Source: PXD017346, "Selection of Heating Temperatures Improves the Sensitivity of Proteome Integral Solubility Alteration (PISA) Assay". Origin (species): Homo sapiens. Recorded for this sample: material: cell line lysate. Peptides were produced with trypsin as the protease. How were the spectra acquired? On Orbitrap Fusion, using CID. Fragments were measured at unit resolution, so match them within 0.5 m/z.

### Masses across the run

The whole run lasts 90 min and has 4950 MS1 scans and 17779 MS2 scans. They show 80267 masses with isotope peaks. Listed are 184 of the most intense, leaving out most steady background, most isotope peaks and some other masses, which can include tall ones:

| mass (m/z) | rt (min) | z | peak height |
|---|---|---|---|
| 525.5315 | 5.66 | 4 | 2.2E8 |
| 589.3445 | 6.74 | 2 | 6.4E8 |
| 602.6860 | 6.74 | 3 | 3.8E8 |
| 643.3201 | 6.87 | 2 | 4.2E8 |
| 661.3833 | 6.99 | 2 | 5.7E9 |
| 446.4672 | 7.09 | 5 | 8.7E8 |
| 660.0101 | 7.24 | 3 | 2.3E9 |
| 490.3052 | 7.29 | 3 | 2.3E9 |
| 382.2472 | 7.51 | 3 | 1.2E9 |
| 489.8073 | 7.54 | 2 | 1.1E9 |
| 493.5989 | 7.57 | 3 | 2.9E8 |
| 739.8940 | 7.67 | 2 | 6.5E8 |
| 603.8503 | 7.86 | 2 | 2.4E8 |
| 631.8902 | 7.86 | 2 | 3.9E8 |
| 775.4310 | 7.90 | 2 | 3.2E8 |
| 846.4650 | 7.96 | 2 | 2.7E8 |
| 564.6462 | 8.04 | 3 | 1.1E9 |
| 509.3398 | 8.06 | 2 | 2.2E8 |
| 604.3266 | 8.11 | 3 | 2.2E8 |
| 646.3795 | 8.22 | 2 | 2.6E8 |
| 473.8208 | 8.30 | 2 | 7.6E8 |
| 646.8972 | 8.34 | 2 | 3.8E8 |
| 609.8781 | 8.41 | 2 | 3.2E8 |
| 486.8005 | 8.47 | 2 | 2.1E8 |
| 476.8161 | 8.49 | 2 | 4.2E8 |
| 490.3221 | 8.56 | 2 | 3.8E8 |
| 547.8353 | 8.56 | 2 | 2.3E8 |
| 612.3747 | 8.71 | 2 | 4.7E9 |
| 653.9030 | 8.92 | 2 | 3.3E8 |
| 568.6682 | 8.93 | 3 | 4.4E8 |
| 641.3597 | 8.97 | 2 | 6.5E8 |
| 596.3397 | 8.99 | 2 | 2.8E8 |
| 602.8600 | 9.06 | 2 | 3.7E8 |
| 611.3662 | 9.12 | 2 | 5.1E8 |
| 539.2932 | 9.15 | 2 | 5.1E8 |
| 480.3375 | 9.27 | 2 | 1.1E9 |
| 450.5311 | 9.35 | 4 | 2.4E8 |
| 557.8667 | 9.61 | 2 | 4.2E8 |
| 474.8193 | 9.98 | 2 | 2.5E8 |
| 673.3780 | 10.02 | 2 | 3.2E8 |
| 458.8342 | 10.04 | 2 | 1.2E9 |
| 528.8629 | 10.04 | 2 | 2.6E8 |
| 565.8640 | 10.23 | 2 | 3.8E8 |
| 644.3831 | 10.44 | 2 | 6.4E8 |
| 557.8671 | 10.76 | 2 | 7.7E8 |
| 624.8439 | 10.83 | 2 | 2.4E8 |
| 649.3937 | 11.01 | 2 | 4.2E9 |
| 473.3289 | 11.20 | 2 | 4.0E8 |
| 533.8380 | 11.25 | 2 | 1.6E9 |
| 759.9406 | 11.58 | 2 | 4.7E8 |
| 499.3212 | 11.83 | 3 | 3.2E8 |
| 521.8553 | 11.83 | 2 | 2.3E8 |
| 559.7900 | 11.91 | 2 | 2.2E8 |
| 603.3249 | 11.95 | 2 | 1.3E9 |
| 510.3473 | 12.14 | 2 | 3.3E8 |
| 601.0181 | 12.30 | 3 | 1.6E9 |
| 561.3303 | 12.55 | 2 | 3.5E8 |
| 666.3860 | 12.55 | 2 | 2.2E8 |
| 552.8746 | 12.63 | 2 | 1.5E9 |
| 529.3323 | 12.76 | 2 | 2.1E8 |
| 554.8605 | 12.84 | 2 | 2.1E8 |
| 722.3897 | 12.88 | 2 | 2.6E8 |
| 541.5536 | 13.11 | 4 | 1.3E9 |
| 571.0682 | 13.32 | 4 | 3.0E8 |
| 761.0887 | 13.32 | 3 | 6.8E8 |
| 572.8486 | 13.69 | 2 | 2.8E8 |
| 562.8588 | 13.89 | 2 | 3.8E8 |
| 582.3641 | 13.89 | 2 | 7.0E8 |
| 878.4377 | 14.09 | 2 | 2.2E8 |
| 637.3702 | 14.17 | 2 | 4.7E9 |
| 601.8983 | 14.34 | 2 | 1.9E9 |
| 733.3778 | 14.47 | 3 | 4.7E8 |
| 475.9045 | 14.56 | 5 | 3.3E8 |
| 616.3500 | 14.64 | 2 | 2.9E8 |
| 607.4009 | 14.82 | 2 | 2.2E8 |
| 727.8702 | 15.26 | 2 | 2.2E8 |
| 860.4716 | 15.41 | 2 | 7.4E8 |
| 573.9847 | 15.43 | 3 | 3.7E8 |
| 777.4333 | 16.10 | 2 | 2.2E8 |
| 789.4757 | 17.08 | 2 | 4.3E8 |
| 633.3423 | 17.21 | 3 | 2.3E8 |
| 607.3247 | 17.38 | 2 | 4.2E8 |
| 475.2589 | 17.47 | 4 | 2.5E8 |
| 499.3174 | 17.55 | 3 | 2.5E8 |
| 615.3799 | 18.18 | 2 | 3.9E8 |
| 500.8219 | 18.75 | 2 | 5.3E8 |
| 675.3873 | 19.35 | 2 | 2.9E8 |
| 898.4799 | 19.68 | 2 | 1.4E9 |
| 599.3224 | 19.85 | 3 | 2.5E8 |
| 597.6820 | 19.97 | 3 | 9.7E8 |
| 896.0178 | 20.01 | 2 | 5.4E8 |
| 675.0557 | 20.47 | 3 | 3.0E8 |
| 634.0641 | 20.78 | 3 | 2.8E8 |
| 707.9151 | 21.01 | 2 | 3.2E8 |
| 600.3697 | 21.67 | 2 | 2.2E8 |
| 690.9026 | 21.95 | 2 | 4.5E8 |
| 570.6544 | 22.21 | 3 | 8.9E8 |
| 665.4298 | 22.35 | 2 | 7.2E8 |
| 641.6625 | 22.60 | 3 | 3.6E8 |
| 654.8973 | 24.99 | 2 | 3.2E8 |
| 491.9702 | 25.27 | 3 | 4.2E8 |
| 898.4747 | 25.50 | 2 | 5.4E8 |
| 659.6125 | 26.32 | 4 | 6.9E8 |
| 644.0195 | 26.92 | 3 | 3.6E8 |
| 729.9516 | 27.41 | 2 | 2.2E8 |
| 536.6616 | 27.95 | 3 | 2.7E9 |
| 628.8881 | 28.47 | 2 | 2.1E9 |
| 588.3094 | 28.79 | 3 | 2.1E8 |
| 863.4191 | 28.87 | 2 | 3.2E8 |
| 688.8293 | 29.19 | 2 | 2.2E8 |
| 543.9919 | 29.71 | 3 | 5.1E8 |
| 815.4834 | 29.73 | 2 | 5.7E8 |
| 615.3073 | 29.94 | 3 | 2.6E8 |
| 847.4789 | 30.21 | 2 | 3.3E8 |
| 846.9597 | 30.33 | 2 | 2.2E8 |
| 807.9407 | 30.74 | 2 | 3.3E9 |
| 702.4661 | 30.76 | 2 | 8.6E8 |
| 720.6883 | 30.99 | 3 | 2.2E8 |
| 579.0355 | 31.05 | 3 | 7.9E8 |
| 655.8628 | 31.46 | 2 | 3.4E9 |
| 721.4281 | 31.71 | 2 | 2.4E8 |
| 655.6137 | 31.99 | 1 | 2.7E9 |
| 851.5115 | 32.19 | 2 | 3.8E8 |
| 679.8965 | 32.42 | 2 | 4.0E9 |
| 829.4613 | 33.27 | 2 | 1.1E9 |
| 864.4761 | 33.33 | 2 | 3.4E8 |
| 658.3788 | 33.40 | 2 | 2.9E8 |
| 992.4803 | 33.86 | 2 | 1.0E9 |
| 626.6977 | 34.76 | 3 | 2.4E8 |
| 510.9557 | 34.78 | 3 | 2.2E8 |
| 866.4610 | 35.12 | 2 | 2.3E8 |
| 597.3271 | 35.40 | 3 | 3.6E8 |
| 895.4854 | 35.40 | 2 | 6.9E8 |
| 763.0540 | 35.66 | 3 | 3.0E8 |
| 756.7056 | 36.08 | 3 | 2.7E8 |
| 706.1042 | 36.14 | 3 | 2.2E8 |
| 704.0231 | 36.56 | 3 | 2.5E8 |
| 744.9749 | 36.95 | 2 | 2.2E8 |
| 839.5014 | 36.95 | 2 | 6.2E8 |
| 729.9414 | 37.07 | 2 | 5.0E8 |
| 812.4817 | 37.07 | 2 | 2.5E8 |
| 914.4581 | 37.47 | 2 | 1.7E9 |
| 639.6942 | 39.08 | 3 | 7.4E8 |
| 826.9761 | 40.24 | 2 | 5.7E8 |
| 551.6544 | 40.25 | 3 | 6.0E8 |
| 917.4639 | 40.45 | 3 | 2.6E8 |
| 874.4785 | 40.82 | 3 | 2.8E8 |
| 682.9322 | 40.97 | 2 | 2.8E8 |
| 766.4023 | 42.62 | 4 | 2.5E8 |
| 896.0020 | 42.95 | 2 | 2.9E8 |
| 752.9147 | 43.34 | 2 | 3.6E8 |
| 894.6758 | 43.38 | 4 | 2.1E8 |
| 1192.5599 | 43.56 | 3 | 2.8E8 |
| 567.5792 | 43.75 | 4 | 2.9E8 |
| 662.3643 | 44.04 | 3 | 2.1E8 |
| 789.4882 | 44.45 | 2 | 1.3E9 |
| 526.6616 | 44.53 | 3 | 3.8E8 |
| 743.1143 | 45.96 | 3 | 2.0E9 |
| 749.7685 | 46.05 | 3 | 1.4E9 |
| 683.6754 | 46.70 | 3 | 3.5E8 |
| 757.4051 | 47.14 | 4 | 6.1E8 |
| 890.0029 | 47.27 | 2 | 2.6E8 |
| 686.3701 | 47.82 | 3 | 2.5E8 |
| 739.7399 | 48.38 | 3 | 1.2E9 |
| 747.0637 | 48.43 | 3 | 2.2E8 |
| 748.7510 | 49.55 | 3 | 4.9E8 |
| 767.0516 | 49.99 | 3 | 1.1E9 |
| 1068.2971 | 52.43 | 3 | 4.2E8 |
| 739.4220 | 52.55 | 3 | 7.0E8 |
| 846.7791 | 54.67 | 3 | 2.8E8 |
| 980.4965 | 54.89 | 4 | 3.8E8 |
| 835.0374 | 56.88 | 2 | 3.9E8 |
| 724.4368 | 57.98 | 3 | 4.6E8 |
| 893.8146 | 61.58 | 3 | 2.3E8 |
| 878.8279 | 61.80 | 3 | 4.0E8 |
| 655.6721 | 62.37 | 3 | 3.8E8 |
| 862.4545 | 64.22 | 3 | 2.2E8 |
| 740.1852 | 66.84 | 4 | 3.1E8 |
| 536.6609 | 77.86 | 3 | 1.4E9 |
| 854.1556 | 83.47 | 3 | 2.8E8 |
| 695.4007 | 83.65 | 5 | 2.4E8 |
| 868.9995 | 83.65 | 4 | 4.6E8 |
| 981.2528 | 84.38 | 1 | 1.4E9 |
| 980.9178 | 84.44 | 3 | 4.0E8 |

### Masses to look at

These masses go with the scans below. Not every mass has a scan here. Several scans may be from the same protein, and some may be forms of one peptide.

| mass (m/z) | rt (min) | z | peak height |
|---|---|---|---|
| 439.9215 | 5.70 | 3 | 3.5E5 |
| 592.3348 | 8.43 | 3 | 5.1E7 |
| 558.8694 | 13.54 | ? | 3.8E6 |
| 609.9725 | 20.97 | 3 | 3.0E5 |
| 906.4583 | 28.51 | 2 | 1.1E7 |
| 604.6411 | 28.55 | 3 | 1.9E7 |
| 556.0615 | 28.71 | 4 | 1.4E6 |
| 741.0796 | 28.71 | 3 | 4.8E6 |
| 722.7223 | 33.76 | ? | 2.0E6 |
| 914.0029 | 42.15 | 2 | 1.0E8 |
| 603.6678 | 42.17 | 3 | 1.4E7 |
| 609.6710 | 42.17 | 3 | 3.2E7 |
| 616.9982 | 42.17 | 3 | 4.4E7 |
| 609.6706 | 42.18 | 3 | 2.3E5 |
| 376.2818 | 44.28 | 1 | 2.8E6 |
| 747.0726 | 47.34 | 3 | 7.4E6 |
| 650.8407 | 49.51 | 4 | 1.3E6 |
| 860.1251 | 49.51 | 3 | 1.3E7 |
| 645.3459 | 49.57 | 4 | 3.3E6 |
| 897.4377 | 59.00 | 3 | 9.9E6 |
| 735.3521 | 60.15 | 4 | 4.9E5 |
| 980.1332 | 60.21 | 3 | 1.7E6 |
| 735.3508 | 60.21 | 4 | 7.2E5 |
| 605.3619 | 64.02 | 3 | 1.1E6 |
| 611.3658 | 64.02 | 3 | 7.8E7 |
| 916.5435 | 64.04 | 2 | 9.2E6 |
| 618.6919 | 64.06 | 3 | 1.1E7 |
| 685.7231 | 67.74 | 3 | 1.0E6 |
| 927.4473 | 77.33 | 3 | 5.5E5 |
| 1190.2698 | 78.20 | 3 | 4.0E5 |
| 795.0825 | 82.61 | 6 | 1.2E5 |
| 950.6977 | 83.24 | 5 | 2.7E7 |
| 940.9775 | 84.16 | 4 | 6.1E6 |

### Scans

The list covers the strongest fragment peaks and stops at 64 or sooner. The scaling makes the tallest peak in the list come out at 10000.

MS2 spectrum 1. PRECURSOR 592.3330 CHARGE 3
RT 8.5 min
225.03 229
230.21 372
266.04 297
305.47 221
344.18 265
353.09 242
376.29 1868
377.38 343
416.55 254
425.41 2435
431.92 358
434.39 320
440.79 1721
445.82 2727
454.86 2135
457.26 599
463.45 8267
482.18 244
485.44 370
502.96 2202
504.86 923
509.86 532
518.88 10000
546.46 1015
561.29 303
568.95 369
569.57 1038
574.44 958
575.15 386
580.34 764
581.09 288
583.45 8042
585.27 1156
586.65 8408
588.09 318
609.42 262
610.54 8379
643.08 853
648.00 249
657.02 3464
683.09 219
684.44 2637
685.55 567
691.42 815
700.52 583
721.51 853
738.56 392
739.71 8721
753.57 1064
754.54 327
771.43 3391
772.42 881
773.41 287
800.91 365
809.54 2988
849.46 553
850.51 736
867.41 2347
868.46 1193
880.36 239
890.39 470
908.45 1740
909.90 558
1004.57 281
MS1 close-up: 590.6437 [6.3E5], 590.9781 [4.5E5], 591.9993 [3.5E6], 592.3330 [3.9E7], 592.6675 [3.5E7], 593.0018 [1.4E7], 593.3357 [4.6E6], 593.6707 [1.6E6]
Matches:
- (tmt)-NIQVSHQEFSK(tmt), probability 99%
Source protein: Programmed cell death 6-interacting protein (PDCD6IP, Q8WUM4)
Fragment assignments:
- 344.18: b1
- 376.29: y1
- 425.41: y5-18^2
- 445.82: b6-18^2
- 454.86: b6^2
- 457.26: b2
- 463.45: y2
- 502.96: y6^2
- 518.88: b7^2
- 546.46: y7^2
- 574.44: b8-18^2
- 583.45: b8^2
- 585.27: b3
- 586.65: precursor-18^3
- 610.54: y3
- 657.02: b9^2
- 684.44: b4
- 685.55: b4 13C
- 691.42: b10-18^2
- 700.52: b10^2
- 721.51: y4-18
- 739.71: y4
- 771.43: b5
- 772.42: b5 13C
- 867.41: y5
- 868.46: y5 13C
- 908.45: b6
- 1004.57: y6

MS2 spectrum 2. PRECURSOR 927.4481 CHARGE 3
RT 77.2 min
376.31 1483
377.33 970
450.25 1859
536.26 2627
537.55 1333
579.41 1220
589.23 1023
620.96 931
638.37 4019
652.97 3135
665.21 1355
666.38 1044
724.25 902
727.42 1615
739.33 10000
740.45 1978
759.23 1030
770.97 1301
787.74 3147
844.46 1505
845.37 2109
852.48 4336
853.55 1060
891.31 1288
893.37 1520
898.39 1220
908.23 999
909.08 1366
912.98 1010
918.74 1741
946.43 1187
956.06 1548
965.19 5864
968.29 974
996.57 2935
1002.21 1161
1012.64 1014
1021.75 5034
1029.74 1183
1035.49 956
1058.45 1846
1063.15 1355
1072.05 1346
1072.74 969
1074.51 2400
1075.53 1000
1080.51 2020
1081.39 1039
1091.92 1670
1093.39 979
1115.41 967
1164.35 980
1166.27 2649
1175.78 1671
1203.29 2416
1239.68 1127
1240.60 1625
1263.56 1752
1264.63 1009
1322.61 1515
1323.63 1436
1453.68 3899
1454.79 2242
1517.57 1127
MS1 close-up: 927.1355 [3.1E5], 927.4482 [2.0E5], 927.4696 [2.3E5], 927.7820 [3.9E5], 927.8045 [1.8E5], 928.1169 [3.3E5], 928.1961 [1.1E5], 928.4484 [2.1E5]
Matches:
- (tmt)-FPEELTQTFMSC(cam)N(deam)LITGMFQR, probability 95%
Source protein: Elongation factor 1-gamma (EEF1G, P26641)
Fragment assignments:
- 450.25: y3
- 620.96: y10^2
- 638.37: y5
- 727.42: b10^2
- 739.33: y6
- 740.45: y6 13C
- 770.97: b11^2
- 852.48: y7
- 853.55: y7 13C
- 946.43: b6
- 956.06: b14-18^2
- 965.19: b14^2
- 968.29: y16^2
- 1012.64: b15-18^2
- 1021.75: b15^2
- 1063.15: b16-18^2
- 1072.05: b16^2
- 1074.51: b7
- 1075.53: b7 13C
- 1080.51: y9
- 1081.39: y9 13C
- 1166.27: b18^2
- 1239.68: b19^2
- 1240.60: y10
- 1322.61: b9
- 1323.63: b9 13C
- 1453.68: b10
- 1454.79: b10 13C

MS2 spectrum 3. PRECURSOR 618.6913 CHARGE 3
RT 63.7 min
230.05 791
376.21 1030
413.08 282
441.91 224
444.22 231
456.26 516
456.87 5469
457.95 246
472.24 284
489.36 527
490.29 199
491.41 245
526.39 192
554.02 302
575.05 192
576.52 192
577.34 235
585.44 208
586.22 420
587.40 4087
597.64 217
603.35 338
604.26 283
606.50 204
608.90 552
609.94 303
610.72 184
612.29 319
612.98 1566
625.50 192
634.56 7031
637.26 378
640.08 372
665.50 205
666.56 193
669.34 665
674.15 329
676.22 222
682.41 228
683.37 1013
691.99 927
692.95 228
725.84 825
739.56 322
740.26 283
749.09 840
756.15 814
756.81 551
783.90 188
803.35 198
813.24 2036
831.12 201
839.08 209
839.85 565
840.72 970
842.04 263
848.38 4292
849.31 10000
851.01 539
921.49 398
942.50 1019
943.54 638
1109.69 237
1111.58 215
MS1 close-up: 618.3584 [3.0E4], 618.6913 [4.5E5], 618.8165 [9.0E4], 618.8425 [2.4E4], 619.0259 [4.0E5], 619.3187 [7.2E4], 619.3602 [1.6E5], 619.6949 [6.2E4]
Matches: unknown

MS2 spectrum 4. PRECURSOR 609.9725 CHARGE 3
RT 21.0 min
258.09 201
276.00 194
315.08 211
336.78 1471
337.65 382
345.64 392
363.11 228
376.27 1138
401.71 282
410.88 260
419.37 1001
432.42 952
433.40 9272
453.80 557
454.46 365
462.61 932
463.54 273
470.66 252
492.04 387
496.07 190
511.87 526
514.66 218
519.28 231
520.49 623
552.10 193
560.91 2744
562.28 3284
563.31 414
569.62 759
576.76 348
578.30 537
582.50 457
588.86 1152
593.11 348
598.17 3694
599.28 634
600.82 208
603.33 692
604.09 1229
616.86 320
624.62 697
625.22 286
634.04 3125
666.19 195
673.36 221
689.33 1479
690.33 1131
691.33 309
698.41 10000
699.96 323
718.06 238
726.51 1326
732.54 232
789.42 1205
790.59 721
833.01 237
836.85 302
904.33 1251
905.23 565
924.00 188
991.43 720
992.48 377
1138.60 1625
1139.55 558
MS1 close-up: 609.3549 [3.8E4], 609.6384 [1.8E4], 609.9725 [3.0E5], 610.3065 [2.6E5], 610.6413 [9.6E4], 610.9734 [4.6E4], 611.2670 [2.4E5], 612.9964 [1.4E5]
Matches:
- (tmt)-IEMWDSM(ox)QEGK(tmt), probability 99%
Source protein: Selenoprotein S (SELENOS, Q9BQE4)
Fragment assignments:
- 376.27: y1
- 419.37: y5^2
- 433.40: y2
- 462.61: y6^2
- 520.49: y7^2
- 560.91: b7-18^2
- 562.28: y3
- 563.31: y3 13C
- 603.33: b3
- 604.09: precursor-18^3
- 634.04: b8^2
- 673.36: y4-17
- 689.33: b9-18^2
- 698.41: b9^2
- 789.42: b4
- 790.59: b4 13C
- 904.33: b5
- 905.23: b5 13C
- 991.43: b6
- 992.48: b6 13C
- 1138.60: b7
- 1139.55: b7 13C

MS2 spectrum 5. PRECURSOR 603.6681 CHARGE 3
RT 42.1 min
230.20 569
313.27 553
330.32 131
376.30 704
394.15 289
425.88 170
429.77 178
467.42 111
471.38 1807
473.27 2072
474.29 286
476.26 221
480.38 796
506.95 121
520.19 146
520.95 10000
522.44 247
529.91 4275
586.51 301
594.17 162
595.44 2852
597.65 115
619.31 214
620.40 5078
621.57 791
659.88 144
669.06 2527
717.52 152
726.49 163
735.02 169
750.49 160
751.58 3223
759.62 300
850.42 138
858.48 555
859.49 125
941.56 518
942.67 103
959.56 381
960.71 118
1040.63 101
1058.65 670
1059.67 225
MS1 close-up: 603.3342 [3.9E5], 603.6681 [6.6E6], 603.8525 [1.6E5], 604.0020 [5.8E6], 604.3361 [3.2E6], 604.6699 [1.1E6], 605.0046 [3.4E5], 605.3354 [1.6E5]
Matches:
- (tmt)-LEESAVTVMFD(-h2o)K(tmt), probability 90%
Source protein: Methionine adenosyltransferase 2 subunit beta (MAT2B, Q9NZL9)
Fragment assignments:
- 376.30: y1
- 471.38: b7-18^2
- 473.27: y2
- 474.29: y2 13C
- 476.26: y6^2
- 480.38: b7^2
- 520.95: b8-18^2
- 529.91: b8^2
- 586.51: b9-18^2
- 595.44: b9^2
- 620.40: y3
- 621.57: y3 13C
- 669.06: b10^2
- 751.58: y4
- 759.62: b5
- 858.48: b6
- 859.49: b6 13C
- 941.56: b7-18
- 942.67: b7-18 13C
- 959.56: b7
- 960.71: b7 13C
- 1058.65: b8
- 1059.67: b8 13C

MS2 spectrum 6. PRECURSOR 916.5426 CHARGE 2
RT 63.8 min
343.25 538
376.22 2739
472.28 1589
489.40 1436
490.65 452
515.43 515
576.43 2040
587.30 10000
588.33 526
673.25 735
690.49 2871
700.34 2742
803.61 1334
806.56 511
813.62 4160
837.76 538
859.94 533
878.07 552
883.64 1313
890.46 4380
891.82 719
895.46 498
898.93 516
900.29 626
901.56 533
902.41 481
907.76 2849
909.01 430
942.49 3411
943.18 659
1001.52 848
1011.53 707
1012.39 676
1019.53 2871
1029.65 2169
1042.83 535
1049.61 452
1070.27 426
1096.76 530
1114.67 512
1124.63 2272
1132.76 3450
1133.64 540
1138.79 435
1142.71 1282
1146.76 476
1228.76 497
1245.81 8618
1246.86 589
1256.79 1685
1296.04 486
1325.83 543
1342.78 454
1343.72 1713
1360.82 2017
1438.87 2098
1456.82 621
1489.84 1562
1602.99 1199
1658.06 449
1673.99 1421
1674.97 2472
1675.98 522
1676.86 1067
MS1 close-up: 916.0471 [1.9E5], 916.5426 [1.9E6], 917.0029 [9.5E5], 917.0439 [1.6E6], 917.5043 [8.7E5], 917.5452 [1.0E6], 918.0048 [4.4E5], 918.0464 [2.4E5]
Matches:
- (tmt)-LEDILESINSIK(tmt), probability 99%
Source protein: Transmembrane emp24 domain-containing protein 5 (TMED5, Q9Y3A6)
Fragment assignments:
- 343.25: b1
- 376.22: y1
- 472.28: b2
- 489.40: y2
- 576.43: y3
- 587.30: b3
- 588.33: b3 13C
- 690.49: y4
- 700.34: b4
- 803.61: y5
- 813.62: b5
- 890.46: y6
- 907.76: precursor-18^2
- 942.49: b6
- 1001.52: y7-18 or a7
- 1011.53: b7-18
- 1019.53: y7
- 1029.65: b7
- 1124.63: b8-18
- 1132.76: y8
- 1133.64: y8 13C
- 1142.71: b8
- 1245.81: y9
- 1246.86: y9 13C
- 1256.79: b9
- 1325.83: b10-18
- 1342.78: y10-18
- 1343.72: b10
- 1360.82: y10
- 1438.87: b11-18
- 1456.82: b11
- 1489.84: y11

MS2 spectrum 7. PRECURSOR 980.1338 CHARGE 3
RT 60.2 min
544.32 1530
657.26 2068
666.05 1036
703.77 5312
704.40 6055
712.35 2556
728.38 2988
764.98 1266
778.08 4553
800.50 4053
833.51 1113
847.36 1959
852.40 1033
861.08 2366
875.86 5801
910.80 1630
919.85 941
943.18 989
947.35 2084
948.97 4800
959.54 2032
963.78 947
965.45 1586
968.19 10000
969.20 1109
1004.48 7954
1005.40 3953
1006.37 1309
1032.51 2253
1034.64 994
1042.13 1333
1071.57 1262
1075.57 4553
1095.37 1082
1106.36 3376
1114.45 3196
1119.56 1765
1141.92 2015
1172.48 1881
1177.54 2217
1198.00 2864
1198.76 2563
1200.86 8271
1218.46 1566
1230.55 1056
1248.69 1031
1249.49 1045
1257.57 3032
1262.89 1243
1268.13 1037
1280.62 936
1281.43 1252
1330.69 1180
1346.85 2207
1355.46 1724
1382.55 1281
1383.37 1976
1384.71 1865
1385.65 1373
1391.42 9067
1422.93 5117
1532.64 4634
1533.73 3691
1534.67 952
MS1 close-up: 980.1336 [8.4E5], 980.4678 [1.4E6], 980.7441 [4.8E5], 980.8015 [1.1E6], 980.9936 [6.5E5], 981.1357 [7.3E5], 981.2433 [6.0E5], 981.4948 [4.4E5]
Matches:
- (tmt)-GQELAFPLSPDWQVDYESYTWR with a sodium ion in place of a proton (+21.982 Da); the site is not settled, probability 90%
Source protein: Elongation factor 1-gamma (EEF1G, P26641)
Fragment assignments:
- 544.32: b3
- 657.26: b4
- 703.77: b11^2
- 712.35: y5
- 728.38: b5
- 861.08: b13^2
- 910.80: b14^2
- 968.19: b15^2
- 1004.48: y7
- 1005.40: y7 13C
- 1032.51: y16^2
- 1106.36: y17^2
- 1114.45: b17^2
- 1119.56: y8
- 1198.00: y19^2
- 1218.46: y9
- 1262.89: y20^2
- 1280.62: b20-18^2
- 1532.64: y11
- 1533.73: y11 13C

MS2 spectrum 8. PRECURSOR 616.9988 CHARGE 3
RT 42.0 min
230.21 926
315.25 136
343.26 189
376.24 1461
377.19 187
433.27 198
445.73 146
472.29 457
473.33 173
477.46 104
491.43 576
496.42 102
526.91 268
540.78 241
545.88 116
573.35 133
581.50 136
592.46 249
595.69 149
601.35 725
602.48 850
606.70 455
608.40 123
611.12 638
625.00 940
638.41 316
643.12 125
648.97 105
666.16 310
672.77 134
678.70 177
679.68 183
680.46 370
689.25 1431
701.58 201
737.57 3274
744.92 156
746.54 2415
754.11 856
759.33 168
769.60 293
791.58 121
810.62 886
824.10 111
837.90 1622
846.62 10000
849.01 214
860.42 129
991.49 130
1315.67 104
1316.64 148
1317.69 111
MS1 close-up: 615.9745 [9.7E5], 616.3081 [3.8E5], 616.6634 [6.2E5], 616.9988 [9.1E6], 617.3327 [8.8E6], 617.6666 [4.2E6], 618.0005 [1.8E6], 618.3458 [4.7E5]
Matches: no peptide assigned

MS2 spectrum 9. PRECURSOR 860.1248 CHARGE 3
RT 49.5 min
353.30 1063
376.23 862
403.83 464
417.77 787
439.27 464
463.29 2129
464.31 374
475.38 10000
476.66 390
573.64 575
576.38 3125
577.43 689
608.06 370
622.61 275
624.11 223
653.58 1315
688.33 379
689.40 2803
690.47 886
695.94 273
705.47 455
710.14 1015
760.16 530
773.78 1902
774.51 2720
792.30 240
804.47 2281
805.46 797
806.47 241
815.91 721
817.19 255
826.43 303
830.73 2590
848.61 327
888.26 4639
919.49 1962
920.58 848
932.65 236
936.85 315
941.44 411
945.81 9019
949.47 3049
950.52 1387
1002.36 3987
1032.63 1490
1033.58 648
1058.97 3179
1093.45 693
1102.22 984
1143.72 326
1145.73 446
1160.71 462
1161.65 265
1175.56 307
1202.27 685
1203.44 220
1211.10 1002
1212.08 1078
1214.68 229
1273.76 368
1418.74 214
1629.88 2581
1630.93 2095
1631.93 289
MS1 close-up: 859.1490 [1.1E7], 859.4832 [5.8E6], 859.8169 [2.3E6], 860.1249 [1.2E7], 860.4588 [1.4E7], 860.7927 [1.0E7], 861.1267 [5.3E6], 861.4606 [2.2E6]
Matches:
- (tmt)-FGRDEDPVC(cam)LQLDDILSK(tmt), probability 99%
Source protein: Thioredoxin-like protein 4B (TXNL4B, Q9NX01)
Fragment assignments:
- 353.30: b4^2
- 376.23: y1
- 417.77: b5^2
- 463.29: y2
- 464.31: y2 13C
- 475.38: b6^2
- 576.38: y3
- 577.43: y3 13C
- 653.58: b9^2
- 688.33: b4-17
- 689.40: y4
- 690.47: y4 13C
- 705.47: b4
- 773.78: b11^2
- 804.47: y5
- 805.46: y5 13C
- 815.91: y12^2
- 830.73: b12^2
- 888.26: b13^2
- 919.49: y6
- 920.58: y6 13C
- 945.81: b14^2
- 949.47: b6
- 950.52: b6 13C
- 1002.36: b15^2
- 1032.63: y7
- 1033.58: y7 13C
- 1058.97: b16^2
- 1102.22: b17^2
- 1160.71: y8
- 1161.65: y8 13C
- 1273.76: y9
- 1418.74: b10
- 1629.88: y12
- 1630.93: y12 13C

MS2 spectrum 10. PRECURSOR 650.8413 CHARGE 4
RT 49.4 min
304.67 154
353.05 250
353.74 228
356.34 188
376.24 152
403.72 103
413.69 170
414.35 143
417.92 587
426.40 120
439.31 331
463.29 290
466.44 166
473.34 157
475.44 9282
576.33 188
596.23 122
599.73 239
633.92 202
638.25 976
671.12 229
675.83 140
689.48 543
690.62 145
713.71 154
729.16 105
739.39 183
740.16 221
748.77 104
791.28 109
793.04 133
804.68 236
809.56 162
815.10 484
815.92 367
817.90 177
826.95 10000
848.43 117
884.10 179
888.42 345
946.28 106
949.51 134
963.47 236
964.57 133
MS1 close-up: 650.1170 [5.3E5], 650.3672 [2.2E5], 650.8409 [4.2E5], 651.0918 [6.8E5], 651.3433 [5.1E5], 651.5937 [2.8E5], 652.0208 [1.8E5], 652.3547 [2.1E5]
Matches:
- (tmt)-FGRDEDPVC(cam)LQLDDILSK(tmt), carrying a sodium ion in place of a proton (+21.982 Da) at an undetermined site, probability 40%
- something else, probability 60%
Source protein: Thioredoxin-like protein 4B (TXNL4B, Q9NX01), if the peptide is right
Fragment assignments:
- 417.92: b5^2
- 463.29: y2
- 475.44: b6^2
- 638.25: b14^3
- 689.48: y4
- 690.62: y4 13C
- 826.95: y12^2

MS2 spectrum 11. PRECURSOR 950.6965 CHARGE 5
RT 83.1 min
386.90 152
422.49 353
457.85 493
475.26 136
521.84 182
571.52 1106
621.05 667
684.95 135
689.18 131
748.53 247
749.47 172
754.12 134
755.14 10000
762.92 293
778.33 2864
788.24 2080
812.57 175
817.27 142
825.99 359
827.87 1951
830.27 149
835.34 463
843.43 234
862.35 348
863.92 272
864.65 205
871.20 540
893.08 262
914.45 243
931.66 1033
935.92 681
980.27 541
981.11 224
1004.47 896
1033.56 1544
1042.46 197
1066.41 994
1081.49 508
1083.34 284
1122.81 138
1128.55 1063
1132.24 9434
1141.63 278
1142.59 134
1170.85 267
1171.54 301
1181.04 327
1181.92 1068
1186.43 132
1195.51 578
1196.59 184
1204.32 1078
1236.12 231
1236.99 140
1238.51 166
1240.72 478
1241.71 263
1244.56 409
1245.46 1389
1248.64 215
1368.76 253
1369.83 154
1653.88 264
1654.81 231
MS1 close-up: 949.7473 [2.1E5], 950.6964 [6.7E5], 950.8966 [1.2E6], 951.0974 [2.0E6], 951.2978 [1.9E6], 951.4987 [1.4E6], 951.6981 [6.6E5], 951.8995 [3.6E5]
Matches:
- (tmt)-GSTPEAAAQVVQWVSFADSDIVPPASTWVFPTLGIMHHNK(tmt), probability 90%
Source protein: Elongation factor 1-gamma (EEF1G, P26641)
Fragment assignments:
- 475.26: b3
- 571.52: b10^2
- 778.33: b13^2
- 827.87: b14^2
- 843.43: b7
- 863.92: y21^3
- 893.08: y22^3
- 914.45: b8
- 1083.34: y17^2
- 1141.63: b10
- 1142.59: b10 13C
- 1170.85: y29^3
- 1240.72: b11
- 1241.71: b11 13C
- 1244.56: b22^2
- 1368.76: b12
- 1369.83: b12 13C
- 1653.88: b14
- 1654.81: b14 13C

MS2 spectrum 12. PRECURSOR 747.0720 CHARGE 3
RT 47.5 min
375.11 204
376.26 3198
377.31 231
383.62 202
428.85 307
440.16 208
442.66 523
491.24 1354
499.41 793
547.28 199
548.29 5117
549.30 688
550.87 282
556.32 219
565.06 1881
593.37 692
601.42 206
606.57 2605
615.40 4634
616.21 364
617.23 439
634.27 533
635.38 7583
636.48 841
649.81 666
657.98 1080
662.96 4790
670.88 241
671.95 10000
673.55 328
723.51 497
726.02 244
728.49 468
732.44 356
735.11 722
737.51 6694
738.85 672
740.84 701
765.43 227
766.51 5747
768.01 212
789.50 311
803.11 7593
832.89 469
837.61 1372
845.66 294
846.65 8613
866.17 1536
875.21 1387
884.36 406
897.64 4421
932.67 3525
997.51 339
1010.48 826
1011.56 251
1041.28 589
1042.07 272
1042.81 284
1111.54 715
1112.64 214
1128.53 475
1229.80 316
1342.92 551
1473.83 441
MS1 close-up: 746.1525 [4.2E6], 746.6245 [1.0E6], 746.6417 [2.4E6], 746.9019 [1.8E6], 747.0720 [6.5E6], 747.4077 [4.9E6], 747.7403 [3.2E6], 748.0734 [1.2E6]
Matches:
- (tmt)-RLQQELMTLMMSGDK(tmt), probability 99%
Source protein: Ubiquitin-conjugating enzyme E2 C (UBE2C, O00762)
Fragment assignments:
- 376.26: y1
- 377.31: y1 13C
- 491.24: y2
- 548.29: y3
- 549.30: y3 13C
- 565.06: b7^2
- 606.57: b8-18^2
- 615.40: b8^2
- 635.38: y4
- 636.48: y4 13C
- 662.96: b9-18^2
- 671.95: b9^2
- 737.51: b10^2
- 766.51: y5
- 803.11: b11^2
- 837.61: b12-18^2
- 846.65: b12^2
- 866.17: b13-18^2
- 875.21: b13^2
- 884.36: b5
- 932.67: b14^2
- 997.51: b6
- 1010.48: y7
- 1011.56: y7 13C
- 1111.54: y8
- 1112.64: y8 13C
- 1128.53: b7
- 1229.80: b8
- 1473.83: b10

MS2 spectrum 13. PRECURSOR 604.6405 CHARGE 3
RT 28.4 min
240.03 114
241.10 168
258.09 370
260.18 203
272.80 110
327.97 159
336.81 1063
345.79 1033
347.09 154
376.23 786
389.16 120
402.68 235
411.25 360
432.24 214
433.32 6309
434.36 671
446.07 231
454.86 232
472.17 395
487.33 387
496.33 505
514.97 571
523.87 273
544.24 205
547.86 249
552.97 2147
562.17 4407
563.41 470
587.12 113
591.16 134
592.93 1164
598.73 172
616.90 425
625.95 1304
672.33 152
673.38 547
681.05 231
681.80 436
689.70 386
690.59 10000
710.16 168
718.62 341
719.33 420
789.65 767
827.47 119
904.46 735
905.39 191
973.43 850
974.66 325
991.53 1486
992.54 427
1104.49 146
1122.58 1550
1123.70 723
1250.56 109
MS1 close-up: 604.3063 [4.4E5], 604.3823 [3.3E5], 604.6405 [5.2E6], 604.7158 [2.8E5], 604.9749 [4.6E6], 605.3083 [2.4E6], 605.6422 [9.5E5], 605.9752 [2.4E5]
Against scan 4, the neutral mass is about 16.00 Da lighter. Shared peaks include that scan's b5, b6, y1 and y2. Moved by the same mass, divided by the ion's charge: that scan's b7 to 1122.58, b8^2 to 625.95, y5^2 to 411.25, y6^2 to 454.86.
Matches:
- (tmt)-IEMWDSMQEGK(tmt), probability 99%
Source protein: Selenoprotein S (SELENOS, Q9BQE4)
Fragment assignments:
- 336.81: y4-18^2
- 345.79: y4^2
- 376.23: y1
- 411.25: y5^2
- 433.32: y2
- 434.36: y2 13C
- 454.86: y6^2
- 472.17: b2
- 487.33: b6-18^2
- 496.33: b6^2
- 552.97: b7-18^2
- 562.17: y3 or b7^2
- 616.90: b8-18^2
- 625.95: b8^2
- 673.38: y4-17
- 690.59: b9^2 or y4
- 904.46: b5
- 905.39: b5 13C
- 973.43: b6-18
- 991.53: b6
- 992.54: b6 13C
- 1122.58: b7
- 1123.70: b7 13C
- 1250.56: b8

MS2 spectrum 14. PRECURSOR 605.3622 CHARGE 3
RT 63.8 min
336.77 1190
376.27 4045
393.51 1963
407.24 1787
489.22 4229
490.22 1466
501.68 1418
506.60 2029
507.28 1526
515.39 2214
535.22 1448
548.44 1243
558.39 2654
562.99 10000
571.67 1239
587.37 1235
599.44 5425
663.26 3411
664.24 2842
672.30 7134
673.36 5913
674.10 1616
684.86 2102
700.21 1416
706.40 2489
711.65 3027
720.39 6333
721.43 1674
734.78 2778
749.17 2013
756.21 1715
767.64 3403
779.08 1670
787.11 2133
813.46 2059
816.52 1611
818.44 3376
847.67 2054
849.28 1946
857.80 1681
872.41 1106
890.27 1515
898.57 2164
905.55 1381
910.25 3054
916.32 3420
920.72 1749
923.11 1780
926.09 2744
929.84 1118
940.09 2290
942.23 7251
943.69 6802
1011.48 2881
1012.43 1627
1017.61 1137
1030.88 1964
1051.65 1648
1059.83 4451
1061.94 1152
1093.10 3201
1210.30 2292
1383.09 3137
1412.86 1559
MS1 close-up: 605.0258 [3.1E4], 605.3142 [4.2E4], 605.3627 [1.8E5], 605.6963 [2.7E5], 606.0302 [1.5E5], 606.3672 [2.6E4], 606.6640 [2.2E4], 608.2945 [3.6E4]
Relative to scan 6, the neutral mass is about 18.01 Da lighter. Shared peaks include scan 6's b3, b4, b5, b6, y1 and y2. Shifted by that mass: scan 6's y3 to 558.39, y4 to 672.30, y6 to 872.41.
Matches:
- (tmt)-LEDILESINS(-h2o)IK(tmt), probability 90%
Source protein: Transmembrane emp24 domain-containing protein 5 (TMED5, Q9Y3A6)
Fragment assignments:
- 336.77: y4^2
- 376.27: y1
- 489.22: y2
- 490.22: y2 13C
- 501.68: y7^2
- 515.39: b7^2
- 558.39: y3
- 562.99: b8-18^2
- 571.67: b8^2
- 587.37: b3
- 599.44: precursor-18^3
- 663.26: b10^2
- 672.30: y4
- 700.21: b4
- 720.39: b11^2
- 813.46: b5
- 872.41: y6
- 942.23: b6
- 1011.48: b7-18
- 1012.43: b7-18 13C

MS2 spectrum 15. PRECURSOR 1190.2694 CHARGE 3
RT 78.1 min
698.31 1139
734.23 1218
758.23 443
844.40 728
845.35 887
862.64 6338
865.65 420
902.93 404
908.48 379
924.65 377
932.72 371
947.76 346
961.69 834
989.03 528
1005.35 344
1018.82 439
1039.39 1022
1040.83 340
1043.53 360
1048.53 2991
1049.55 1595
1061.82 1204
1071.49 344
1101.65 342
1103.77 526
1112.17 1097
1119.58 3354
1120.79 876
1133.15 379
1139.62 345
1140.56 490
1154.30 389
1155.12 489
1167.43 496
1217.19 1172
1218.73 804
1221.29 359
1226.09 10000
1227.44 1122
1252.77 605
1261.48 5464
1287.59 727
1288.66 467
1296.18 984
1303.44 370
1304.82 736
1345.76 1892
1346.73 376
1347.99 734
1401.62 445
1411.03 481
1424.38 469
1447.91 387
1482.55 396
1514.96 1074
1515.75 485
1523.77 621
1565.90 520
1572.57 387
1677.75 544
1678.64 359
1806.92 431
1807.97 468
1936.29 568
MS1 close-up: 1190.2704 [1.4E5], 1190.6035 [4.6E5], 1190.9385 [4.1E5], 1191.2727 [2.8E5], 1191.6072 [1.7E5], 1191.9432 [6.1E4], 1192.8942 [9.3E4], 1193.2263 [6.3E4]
Matches:
- (tmt)-ELPEPLMTFNLYEEWTQVASVQDQDK(tmt), probability 99%
Source protein: Rho GTPase-activating protein 17 (ARHGAP17, Q68EM7)
Fragment assignments:
- 698.31: b4
- 734.23: y4
- 844.40: y5-18
- 845.35: y5-17
- 862.64: y5
- 908.48: b6
- 961.69: y6
- 1039.39: b7
- 1048.53: y7
- 1049.55: y7 13C
- 1061.82: b15^2
- 1101.65: y8-18
- 1112.17: b16^2
- 1119.58: y8
- 1140.56: b8
- 1218.73: y9
- 1226.09: b18^2
- 1261.48: b19^2
- 1287.59: b9
- 1288.66: b9 13C
- 1304.82: b20^2
- 1401.62: b10
- 1447.91: y11
- 1514.96: b11
- 1677.75: b12
- 1678.64: b12 13C
- 1806.92: b13
- 1807.97: b13 13C

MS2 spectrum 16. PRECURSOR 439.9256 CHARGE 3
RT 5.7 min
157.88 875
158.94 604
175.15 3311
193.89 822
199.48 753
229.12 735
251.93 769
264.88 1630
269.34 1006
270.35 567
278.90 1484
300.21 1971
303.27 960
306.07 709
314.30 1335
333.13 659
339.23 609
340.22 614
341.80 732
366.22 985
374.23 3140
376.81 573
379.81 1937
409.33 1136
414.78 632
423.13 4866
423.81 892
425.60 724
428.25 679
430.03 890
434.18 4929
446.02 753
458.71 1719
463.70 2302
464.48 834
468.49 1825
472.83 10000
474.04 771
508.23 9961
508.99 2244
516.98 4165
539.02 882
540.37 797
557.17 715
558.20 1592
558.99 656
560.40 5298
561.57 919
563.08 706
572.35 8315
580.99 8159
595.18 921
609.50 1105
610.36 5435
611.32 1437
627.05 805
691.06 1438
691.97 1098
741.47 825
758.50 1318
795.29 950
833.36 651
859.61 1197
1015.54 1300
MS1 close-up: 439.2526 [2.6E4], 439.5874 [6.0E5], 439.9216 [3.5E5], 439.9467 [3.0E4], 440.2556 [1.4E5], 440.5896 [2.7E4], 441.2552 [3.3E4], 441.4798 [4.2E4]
Matches:
- (tmt)-RVAAMSVAQR, probability 99%
Source protein: ATP-dependent RNA helicase DHX15 (DHX15, O43143)
Fragment assignments:
- 175.15: y1
- 193.89: b1^2
- 278.90: b3^2
- 303.27: y2
- 314.30: b4^2
- 374.23: y3
- 379.81: b5^2
- 423.13: b6^2
- 434.18: precursor-18^3
- 472.83: b7^2
- 508.23: b8^2
- 560.40: y5
- 561.57: y5 13C
- 572.35: b9^2
- 609.50: b4-18
- 610.36: b4-17
- 611.32: b4-17 13C
- 758.50: b5
- 833.36: y8
- 1015.54: b8

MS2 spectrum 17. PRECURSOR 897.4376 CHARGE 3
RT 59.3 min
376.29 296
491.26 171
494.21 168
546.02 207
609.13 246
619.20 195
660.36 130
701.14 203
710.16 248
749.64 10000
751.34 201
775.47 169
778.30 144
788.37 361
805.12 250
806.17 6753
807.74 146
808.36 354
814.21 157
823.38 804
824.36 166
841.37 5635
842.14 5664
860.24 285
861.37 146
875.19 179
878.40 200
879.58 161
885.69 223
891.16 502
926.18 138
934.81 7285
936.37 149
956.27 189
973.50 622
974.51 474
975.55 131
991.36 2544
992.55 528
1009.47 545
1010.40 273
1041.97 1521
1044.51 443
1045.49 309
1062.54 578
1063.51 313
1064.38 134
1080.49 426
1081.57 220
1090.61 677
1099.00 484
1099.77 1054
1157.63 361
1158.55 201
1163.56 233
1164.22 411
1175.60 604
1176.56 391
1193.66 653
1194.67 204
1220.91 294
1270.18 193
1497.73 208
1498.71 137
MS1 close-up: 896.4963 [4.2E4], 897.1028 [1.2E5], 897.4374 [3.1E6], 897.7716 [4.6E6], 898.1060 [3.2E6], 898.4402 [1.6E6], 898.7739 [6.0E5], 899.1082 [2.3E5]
Matches:
- YSNEDTLSVALPYFWEHFDK(tmt), probability 99%
Source protein: Elongation factor 1-gamma (EEF1G, P26641)
Fragment assignments:
- 376.29: y1
- 494.21: b4
- 609.13: b5
- 710.16: b6
- 749.64: y9^2
- 775.47: y4
- 806.17: y10^2
- 823.38: b7
- 824.36: b7 13C
- 841.37: y11^2
- 891.16: y12^2
- 934.81: y13^2
- 991.36: y14^2 or b9-18
- 1009.47: b9
- 1010.40: b9 13C
- 1041.97: y15^2
- 1062.54: b10-18
- 1080.49: b10
- 1081.57: b10 13C
- 1090.61: y6
- 1099.00: y16^2
- 1163.56: y17^2
- 1175.60: b11-18
- 1193.66: b11
- 1194.67: b11 13C
- 1220.91: y18^2
- 1497.73: y9
- 1498.71: y9 13C

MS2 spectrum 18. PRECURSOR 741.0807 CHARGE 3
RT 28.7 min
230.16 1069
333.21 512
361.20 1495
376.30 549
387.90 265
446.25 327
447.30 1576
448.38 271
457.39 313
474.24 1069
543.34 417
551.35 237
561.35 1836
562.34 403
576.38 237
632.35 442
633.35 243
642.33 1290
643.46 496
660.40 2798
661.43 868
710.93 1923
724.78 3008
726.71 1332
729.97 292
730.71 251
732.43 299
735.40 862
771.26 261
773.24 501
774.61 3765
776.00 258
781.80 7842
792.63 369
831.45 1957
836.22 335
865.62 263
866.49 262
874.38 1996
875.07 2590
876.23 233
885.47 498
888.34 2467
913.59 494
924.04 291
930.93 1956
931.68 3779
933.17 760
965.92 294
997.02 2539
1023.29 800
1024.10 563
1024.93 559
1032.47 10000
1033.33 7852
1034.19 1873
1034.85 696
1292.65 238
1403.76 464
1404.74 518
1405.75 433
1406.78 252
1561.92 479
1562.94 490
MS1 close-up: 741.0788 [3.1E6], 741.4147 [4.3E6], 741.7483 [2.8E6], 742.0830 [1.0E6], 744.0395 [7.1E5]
Matches:
- (tmt)-MLSVPQC(cam)FVRPTEAK(tmt), probability 99%
Source protein: ATP-dependent RNA helicase DHX15 (DHX15, O43143)
Fragment assignments:
- 333.21: a1
- 361.20: b1
- 376.30: y1
- 387.90: y5^2
- 447.30: y2
- 448.38: y2 13C
- 474.24: b2
- 543.34: b3-18
- 561.35: b3
- 562.34: b3 13C
- 576.38: y3
- 642.33: b4-18
- 643.46: b4-18 13C
- 660.40: b4
- 661.43: b4 13C
- 724.78: b10^2
- 735.40: precursor-18^3
- 774.61: y5
- 781.80: y11^2
- 831.45: y12^2
- 865.62: y13-18^2
- 874.38: y13^2
- 885.47: b6
- 888.34: b13^2
- 913.59: y6-17
- 930.93: y14^2
- 1561.92: y11
- 1562.94: y11 13C

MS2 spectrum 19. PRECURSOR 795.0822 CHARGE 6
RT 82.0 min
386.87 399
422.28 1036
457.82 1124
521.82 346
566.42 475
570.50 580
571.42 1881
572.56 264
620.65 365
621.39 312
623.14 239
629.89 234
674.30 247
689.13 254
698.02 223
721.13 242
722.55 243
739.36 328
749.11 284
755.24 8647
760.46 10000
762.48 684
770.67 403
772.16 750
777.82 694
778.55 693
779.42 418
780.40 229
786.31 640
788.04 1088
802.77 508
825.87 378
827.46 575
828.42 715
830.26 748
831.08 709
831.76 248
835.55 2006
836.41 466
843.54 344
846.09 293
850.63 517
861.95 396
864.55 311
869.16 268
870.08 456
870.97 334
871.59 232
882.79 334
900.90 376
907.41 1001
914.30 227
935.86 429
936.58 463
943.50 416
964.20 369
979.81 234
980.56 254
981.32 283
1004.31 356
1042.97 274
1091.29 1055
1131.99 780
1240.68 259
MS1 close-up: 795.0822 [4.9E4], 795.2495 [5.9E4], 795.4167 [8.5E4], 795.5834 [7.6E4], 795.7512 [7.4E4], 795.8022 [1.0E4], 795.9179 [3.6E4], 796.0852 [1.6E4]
Against scan 11, the neutral mass is about 16.00 Da heavier. The peaks in common include scan 11's b7, b10^2 and b11. Moved by the same mass, divided by the ion's charge: scan 11's y17^2 to 1091.29.
Matches:
- (tmt)-GSTPEAAAQVVQWVSFADSDIVPPASTWVFPTLGIM(ox)HHNK(tmt), probability 85%
- something else, probability 15%
Source protein: Elongation factor 1-gamma (EEF1G, P26641)
Fragment assignments:
- 422.28: b7^2
- 457.82: b8^2
- 571.42: b10^2
- 843.54: b7
- 1091.29: y17^2
- 1240.68: b11

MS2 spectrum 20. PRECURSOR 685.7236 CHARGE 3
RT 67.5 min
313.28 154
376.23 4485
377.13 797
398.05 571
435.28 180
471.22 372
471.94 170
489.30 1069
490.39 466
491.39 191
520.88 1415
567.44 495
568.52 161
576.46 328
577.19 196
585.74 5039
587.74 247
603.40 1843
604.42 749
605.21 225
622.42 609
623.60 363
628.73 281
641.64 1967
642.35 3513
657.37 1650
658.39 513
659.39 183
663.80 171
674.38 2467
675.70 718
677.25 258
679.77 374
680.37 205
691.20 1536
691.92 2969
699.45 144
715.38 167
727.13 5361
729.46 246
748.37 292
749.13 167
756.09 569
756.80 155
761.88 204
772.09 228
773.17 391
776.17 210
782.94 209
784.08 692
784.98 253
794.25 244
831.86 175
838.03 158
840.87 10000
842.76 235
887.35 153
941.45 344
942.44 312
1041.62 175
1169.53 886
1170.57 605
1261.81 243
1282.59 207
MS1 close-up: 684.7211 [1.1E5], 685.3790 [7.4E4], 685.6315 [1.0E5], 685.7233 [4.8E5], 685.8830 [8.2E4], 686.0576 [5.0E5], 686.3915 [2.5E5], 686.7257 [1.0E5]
Matches:
- (tmt)-TAYDNFVELVANLK(tmt), probability 99%
Source protein: Programmed cell death 6-interacting protein (PDCD6IP, Q8WUM4)
Fragment assignments:
- 376.23: y1
- 377.13: y1 13C
- 489.30: y2
- 490.39: y2 13C
- 520.88: b7^2
- 585.74: b8^2
- 603.40: y3
- 604.42: y3 13C
- 622.42: y9-18^2
- 641.64: b9^2
- 657.37: y4-17
- 658.39: y4-17 13C
- 674.38: y4
- 680.37: b4
- 691.20: b10^2
- 727.13: b11^2
- 784.08: b12^2
- 794.25: b5
- 840.87: b13^2
- 941.45: b6
- 1169.53: b8
- 1170.57: b8 13C
- 1261.81: y9
- 1282.59: b9

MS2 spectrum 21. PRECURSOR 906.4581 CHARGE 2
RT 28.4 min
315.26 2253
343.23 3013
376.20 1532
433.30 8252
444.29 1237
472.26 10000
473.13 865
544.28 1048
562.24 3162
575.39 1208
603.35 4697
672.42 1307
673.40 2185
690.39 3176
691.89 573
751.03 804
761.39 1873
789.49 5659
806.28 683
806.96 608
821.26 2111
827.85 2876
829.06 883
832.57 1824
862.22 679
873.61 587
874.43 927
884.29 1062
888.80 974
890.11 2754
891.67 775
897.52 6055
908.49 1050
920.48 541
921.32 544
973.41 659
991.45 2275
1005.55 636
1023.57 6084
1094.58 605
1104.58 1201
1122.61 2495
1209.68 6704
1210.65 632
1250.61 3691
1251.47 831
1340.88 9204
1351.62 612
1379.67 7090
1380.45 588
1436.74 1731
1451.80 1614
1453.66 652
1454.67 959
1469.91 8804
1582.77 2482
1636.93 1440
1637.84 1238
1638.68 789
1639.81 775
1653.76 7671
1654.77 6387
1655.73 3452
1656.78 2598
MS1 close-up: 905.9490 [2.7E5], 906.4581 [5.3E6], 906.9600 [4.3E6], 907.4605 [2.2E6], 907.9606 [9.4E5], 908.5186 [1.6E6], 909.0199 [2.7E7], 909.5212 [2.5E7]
Same neutral mass as scan 13, at another charge and at about the same time. Recurring here: that scan's b2, b6, b7, b8, y1 and y2.
Matches:
- (tmt)-IEMWDSMQEGK(tmt), probability 99%
Source protein: Selenoprotein S (SELENOS, Q9BQE4)
Fragment assignments:
- 315.26: a1
- 343.23: b1
- 376.20: y1
- 433.30: y2
- 444.29: a2
- 472.26: b2
- 473.13: b2 13C
- 544.28: y3-18
- 562.24: y3
- 575.39: a3
- 603.35: b3
- 672.42: y4-18
- 673.40: y4-17
- 690.39: y4
- 761.39: a4
- 789.49: b4
- 821.26: y5
- 891.67: y6-17
- 897.52: precursor-18^2
- 908.49: y6
- 973.41: b6-18
- 991.45: b6
- 1005.55: y7-18
- 1023.57: y7
- 1094.58: a7
- 1104.58: b7-18
- 1122.61: b7
- 1209.68: y8
- 1210.65: y8 13C
- 1250.61: b8
- 1251.47: b8 13C
- 1340.88: y9
- 1351.62: a9
- 1379.67: b9
- 1436.74: b10
- 1451.80: y10-18
- 1469.91: y10

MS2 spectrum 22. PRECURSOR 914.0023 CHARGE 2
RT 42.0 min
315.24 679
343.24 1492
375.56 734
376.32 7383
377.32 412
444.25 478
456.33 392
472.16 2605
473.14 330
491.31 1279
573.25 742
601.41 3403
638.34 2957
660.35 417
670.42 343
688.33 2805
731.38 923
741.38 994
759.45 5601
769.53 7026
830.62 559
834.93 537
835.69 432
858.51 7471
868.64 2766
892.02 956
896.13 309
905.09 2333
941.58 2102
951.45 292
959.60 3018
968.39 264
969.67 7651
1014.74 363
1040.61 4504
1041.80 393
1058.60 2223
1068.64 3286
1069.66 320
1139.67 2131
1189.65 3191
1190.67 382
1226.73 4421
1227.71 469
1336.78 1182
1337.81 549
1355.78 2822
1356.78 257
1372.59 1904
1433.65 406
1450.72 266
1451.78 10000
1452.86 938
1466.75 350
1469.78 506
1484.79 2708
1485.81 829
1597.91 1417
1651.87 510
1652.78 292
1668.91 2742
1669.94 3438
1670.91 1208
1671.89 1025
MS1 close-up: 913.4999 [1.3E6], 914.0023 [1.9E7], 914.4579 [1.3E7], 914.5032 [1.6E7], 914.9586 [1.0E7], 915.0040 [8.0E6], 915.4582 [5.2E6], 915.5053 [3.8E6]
Against scan 5, this peptide measures about 18.01 Da heavier. Shared peaks include that scan's b5, b6, b7, b8 and y1. Shifted by that mass: that scan's y2 to 491.31, y3 to 638.34, y4 to 769.53.
Matches:
- (tmt)-LEESAVTVMFDK(tmt), probability 99%
Source protein: Methionine adenosyltransferase 2 subunit beta (MAT2B, Q9NZL9)
Fragment assignments:
- 315.24: a1
- 343.24: b1
- 376.32: y1
- 377.32: y1 13C
- 444.25: a2
- 472.16: b2
- 473.14: b2 13C
- 491.31: y2
- 573.25: a3
- 601.41: b3
- 638.34: y3
- 660.35: a4
- 670.42: b4-18
- 688.33: b4
- 731.38: a5
- 741.38: b5-18
- 759.45: b5
- 769.53: y4
- 858.51: b6
- 868.64: y5
- 905.09: precursor-18^2
- 941.58: b7-18
- 951.45: y6-18
- 959.60: b7
- 969.67: y6
- 1040.61: b8-18
- 1041.80: b8-18 13C
- 1058.60: b8
- 1068.64: y7
- 1069.66: y7 13C
- 1139.67: y8
- 1189.65: b9
- 1190.67: b9 13C
- 1226.73: y9
- 1227.71: y9 13C
- 1336.78: b10
- 1355.78: y10
- 1356.78: y10 13C
- 1433.65: b11-18
- 1451.78: b11
- 1452.86: b11 13C
- 1466.75: y11-18
- 1484.79: y11
- 1485.81: y11 13C

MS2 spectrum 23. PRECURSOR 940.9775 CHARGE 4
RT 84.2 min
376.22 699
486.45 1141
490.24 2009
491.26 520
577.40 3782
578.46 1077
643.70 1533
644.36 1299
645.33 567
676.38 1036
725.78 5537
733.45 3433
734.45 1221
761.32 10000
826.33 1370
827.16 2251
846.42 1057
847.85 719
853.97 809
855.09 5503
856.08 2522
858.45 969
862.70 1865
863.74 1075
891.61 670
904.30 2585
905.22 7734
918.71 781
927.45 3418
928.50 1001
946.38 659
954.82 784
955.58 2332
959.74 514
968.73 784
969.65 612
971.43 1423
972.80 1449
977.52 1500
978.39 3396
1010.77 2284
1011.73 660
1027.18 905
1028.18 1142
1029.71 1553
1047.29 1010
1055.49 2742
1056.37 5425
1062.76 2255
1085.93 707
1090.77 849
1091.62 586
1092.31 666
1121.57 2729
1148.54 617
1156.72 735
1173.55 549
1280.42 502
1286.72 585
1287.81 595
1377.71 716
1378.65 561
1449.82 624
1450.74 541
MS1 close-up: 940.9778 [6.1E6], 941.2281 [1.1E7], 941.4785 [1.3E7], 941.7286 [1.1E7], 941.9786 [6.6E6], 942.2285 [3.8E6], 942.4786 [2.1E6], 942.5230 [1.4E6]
Matches:
- (tmt)-IAC(cam)ANVLSDLYAMGVTEC(cam)DNMLMLLGVSNK(tmt), probability 99%
Source protein: Selenide, water dikinase 1 (SEPHS1, P49903)
Fragment assignments:
- 376.22: y1
- 486.45: b7^2
- 490.24: y2
- 491.26: y2 13C
- 577.40: y3
- 578.46: y3 13C
- 676.38: y4
- 733.45: y5
- 734.45: y5 13C
- 846.42: y6
- 855.09: b14^2
- 858.45: b6
- 862.70: y13^2
- 904.30: b15^2
- 927.45: y14^2
- 959.74: y7
- 971.43: b7
- 977.52: y15^2
- 1010.77: b17-18^2
- 1027.18: y16^2
- 1055.49: y17^2
- 1090.77: y8
- 1091.62: y8 13C
- 1173.55: b9
- 1286.72: b10
- 1287.81: b10 13C
- 1449.82: b11
- 1450.74: b11 13C

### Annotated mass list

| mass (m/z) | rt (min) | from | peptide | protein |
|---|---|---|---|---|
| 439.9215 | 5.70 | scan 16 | (tmt)-RVAAMSVAQR | DHX15 |
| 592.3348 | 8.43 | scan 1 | (tmt)-NIQVSHQEFSK(tmt) | PDCD6IP |
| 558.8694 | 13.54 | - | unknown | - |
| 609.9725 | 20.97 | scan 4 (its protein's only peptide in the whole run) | (tmt)-IEMWDSM(ox)QEGK(tmt) | SELENOS (rests on one peptide) |
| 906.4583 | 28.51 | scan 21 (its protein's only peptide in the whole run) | (tmt)-IEMWDSMQEGK(tmt) | SELENOS (rests on one peptide) |
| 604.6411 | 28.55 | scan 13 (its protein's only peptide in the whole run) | (tmt)-IEMWDSMQEGK(tmt) | SELENOS (rests on one peptide) |
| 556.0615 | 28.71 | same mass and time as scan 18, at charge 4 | (tmt)-MLSVPQC(cam)FVRPTEAK(tmt) | DHX15 |
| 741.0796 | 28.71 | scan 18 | (tmt)-MLSVPQC(cam)FVRPTEAK(tmt) | DHX15 |
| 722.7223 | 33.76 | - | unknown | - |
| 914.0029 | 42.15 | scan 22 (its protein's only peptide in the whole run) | (tmt)-LEESAVTVMFDK(tmt) | MAT2B (rests on one peptide) |
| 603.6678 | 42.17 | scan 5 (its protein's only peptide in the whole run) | (tmt)-LEESAVTVMFD(-h2o)K(tmt) | MAT2B (rests on one peptide) |
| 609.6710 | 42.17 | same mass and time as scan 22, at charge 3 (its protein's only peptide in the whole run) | (tmt)-LEESAVTVMFDK(tmt) | MAT2B (rests on one peptide) |
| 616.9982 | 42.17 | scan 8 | unknown | - |
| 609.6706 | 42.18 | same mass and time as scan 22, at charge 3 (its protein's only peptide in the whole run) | (tmt)-LEESAVTVMFDK(tmt) | MAT2B (rests on one peptide) |
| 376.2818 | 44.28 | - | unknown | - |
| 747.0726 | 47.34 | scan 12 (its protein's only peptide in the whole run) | (tmt)-RLQQELMTLMMSGDK(tmt) | UBE2C (rests on one peptide) |
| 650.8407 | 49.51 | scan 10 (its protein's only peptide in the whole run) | (tmt)-FGRDEDPVC(cam)LQLDDILSK(tmt), carrying a sodium ion in place of a proton (+21.982 Da) at an undetermined site (only a guess) | TXNL4B, if the peptide is right (rests on one peptide) |
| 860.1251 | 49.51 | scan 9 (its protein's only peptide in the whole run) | (tmt)-FGRDEDPVC(cam)LQLDDILSK(tmt) | TXNL4B (rests on one peptide) |
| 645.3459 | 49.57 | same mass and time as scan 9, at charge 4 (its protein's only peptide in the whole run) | (tmt)-FGRDEDPVC(cam)LQLDDILSK(tmt) | TXNL4B (rests on one peptide) |
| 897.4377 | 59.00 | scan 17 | YSNEDTLSVALPYFWEHFDK(tmt) | EEF1G |
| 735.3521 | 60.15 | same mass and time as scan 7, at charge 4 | (tmt)-GQELAFPLSPDWQVDYESYTWR + a sodium ion in place of a proton (+21.982 Da) (site open) | EEF1G |
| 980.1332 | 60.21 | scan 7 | (tmt)-GQELAFPLSPDWQVDYESYTWR and a sodium ion in place of a proton (+21.982 Da), position not fixed by the fragments | EEF1G |
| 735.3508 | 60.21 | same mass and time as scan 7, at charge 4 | (tmt)-GQELAFPLSPDWQVDYESYTWR + a sodium ion in place of a proton (+21.982 Da) (site open) | EEF1G |
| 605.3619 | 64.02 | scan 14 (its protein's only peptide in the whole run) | (tmt)-LEDILESINS(-h2o)IK(tmt) | TMED5 (rests on one peptide) |
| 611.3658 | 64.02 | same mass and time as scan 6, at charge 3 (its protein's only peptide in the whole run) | (tmt)-LEDILESINSIK(tmt) | TMED5 (rests on one peptide) |
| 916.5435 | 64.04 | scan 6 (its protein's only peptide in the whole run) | (tmt)-LEDILESINSIK(tmt) | TMED5 (rests on one peptide) |
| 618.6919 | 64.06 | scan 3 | unknown | - |
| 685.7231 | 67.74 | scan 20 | (tmt)-TAYDNFVELVANLK(tmt) | PDCD6IP |
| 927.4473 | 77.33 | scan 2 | (tmt)-FPEELTQTFMSC(cam)N(deam)LITGMFQR | EEF1G |
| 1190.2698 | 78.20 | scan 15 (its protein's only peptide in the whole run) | (tmt)-ELPEPLMTFNLYEEWTQVASVQDQDK(tmt) | ARHGAP17 (rests on one peptide) |
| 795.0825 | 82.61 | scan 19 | (tmt)-GSTPEAAAQVVQWVSFADSDIVPPASTWVFPTLGIM(ox)HHNK(tmt) | EEF1G |
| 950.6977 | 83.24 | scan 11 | (tmt)-GSTPEAAAQVVQWVSFADSDIVPPASTWVFPTLGIMHHNK(tmt) | EEF1G |
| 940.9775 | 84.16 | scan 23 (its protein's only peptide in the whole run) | (tmt)-IAC(cam)ANVLSDLYAMGVTEC(cam)DNMLMLLGVSNK(tmt) | SEPHS1 (rests on one peptide) |

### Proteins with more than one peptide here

- Scans 1 and 20: 2 peptides of Programmed cell death 6-interacting protein (PDCD6IP, Q8WUM4). These scans cover residues 628-638 and 658-671 of its 868 residues.
- Scans 2, 7, 11, 17 and 19: 4 peptides of Elongation factor 1-gamma (EEF1G, P26641). These scans cover residues 86-125, 297-316, 328-348 and 379-400 of its 437 residues.
- Scans 16 and 18: 2 peptides of ATP-dependent RNA helicase DHX15 (DHX15, O43143). These scans cover residues 195-204 and 593-607 of its 795 residues.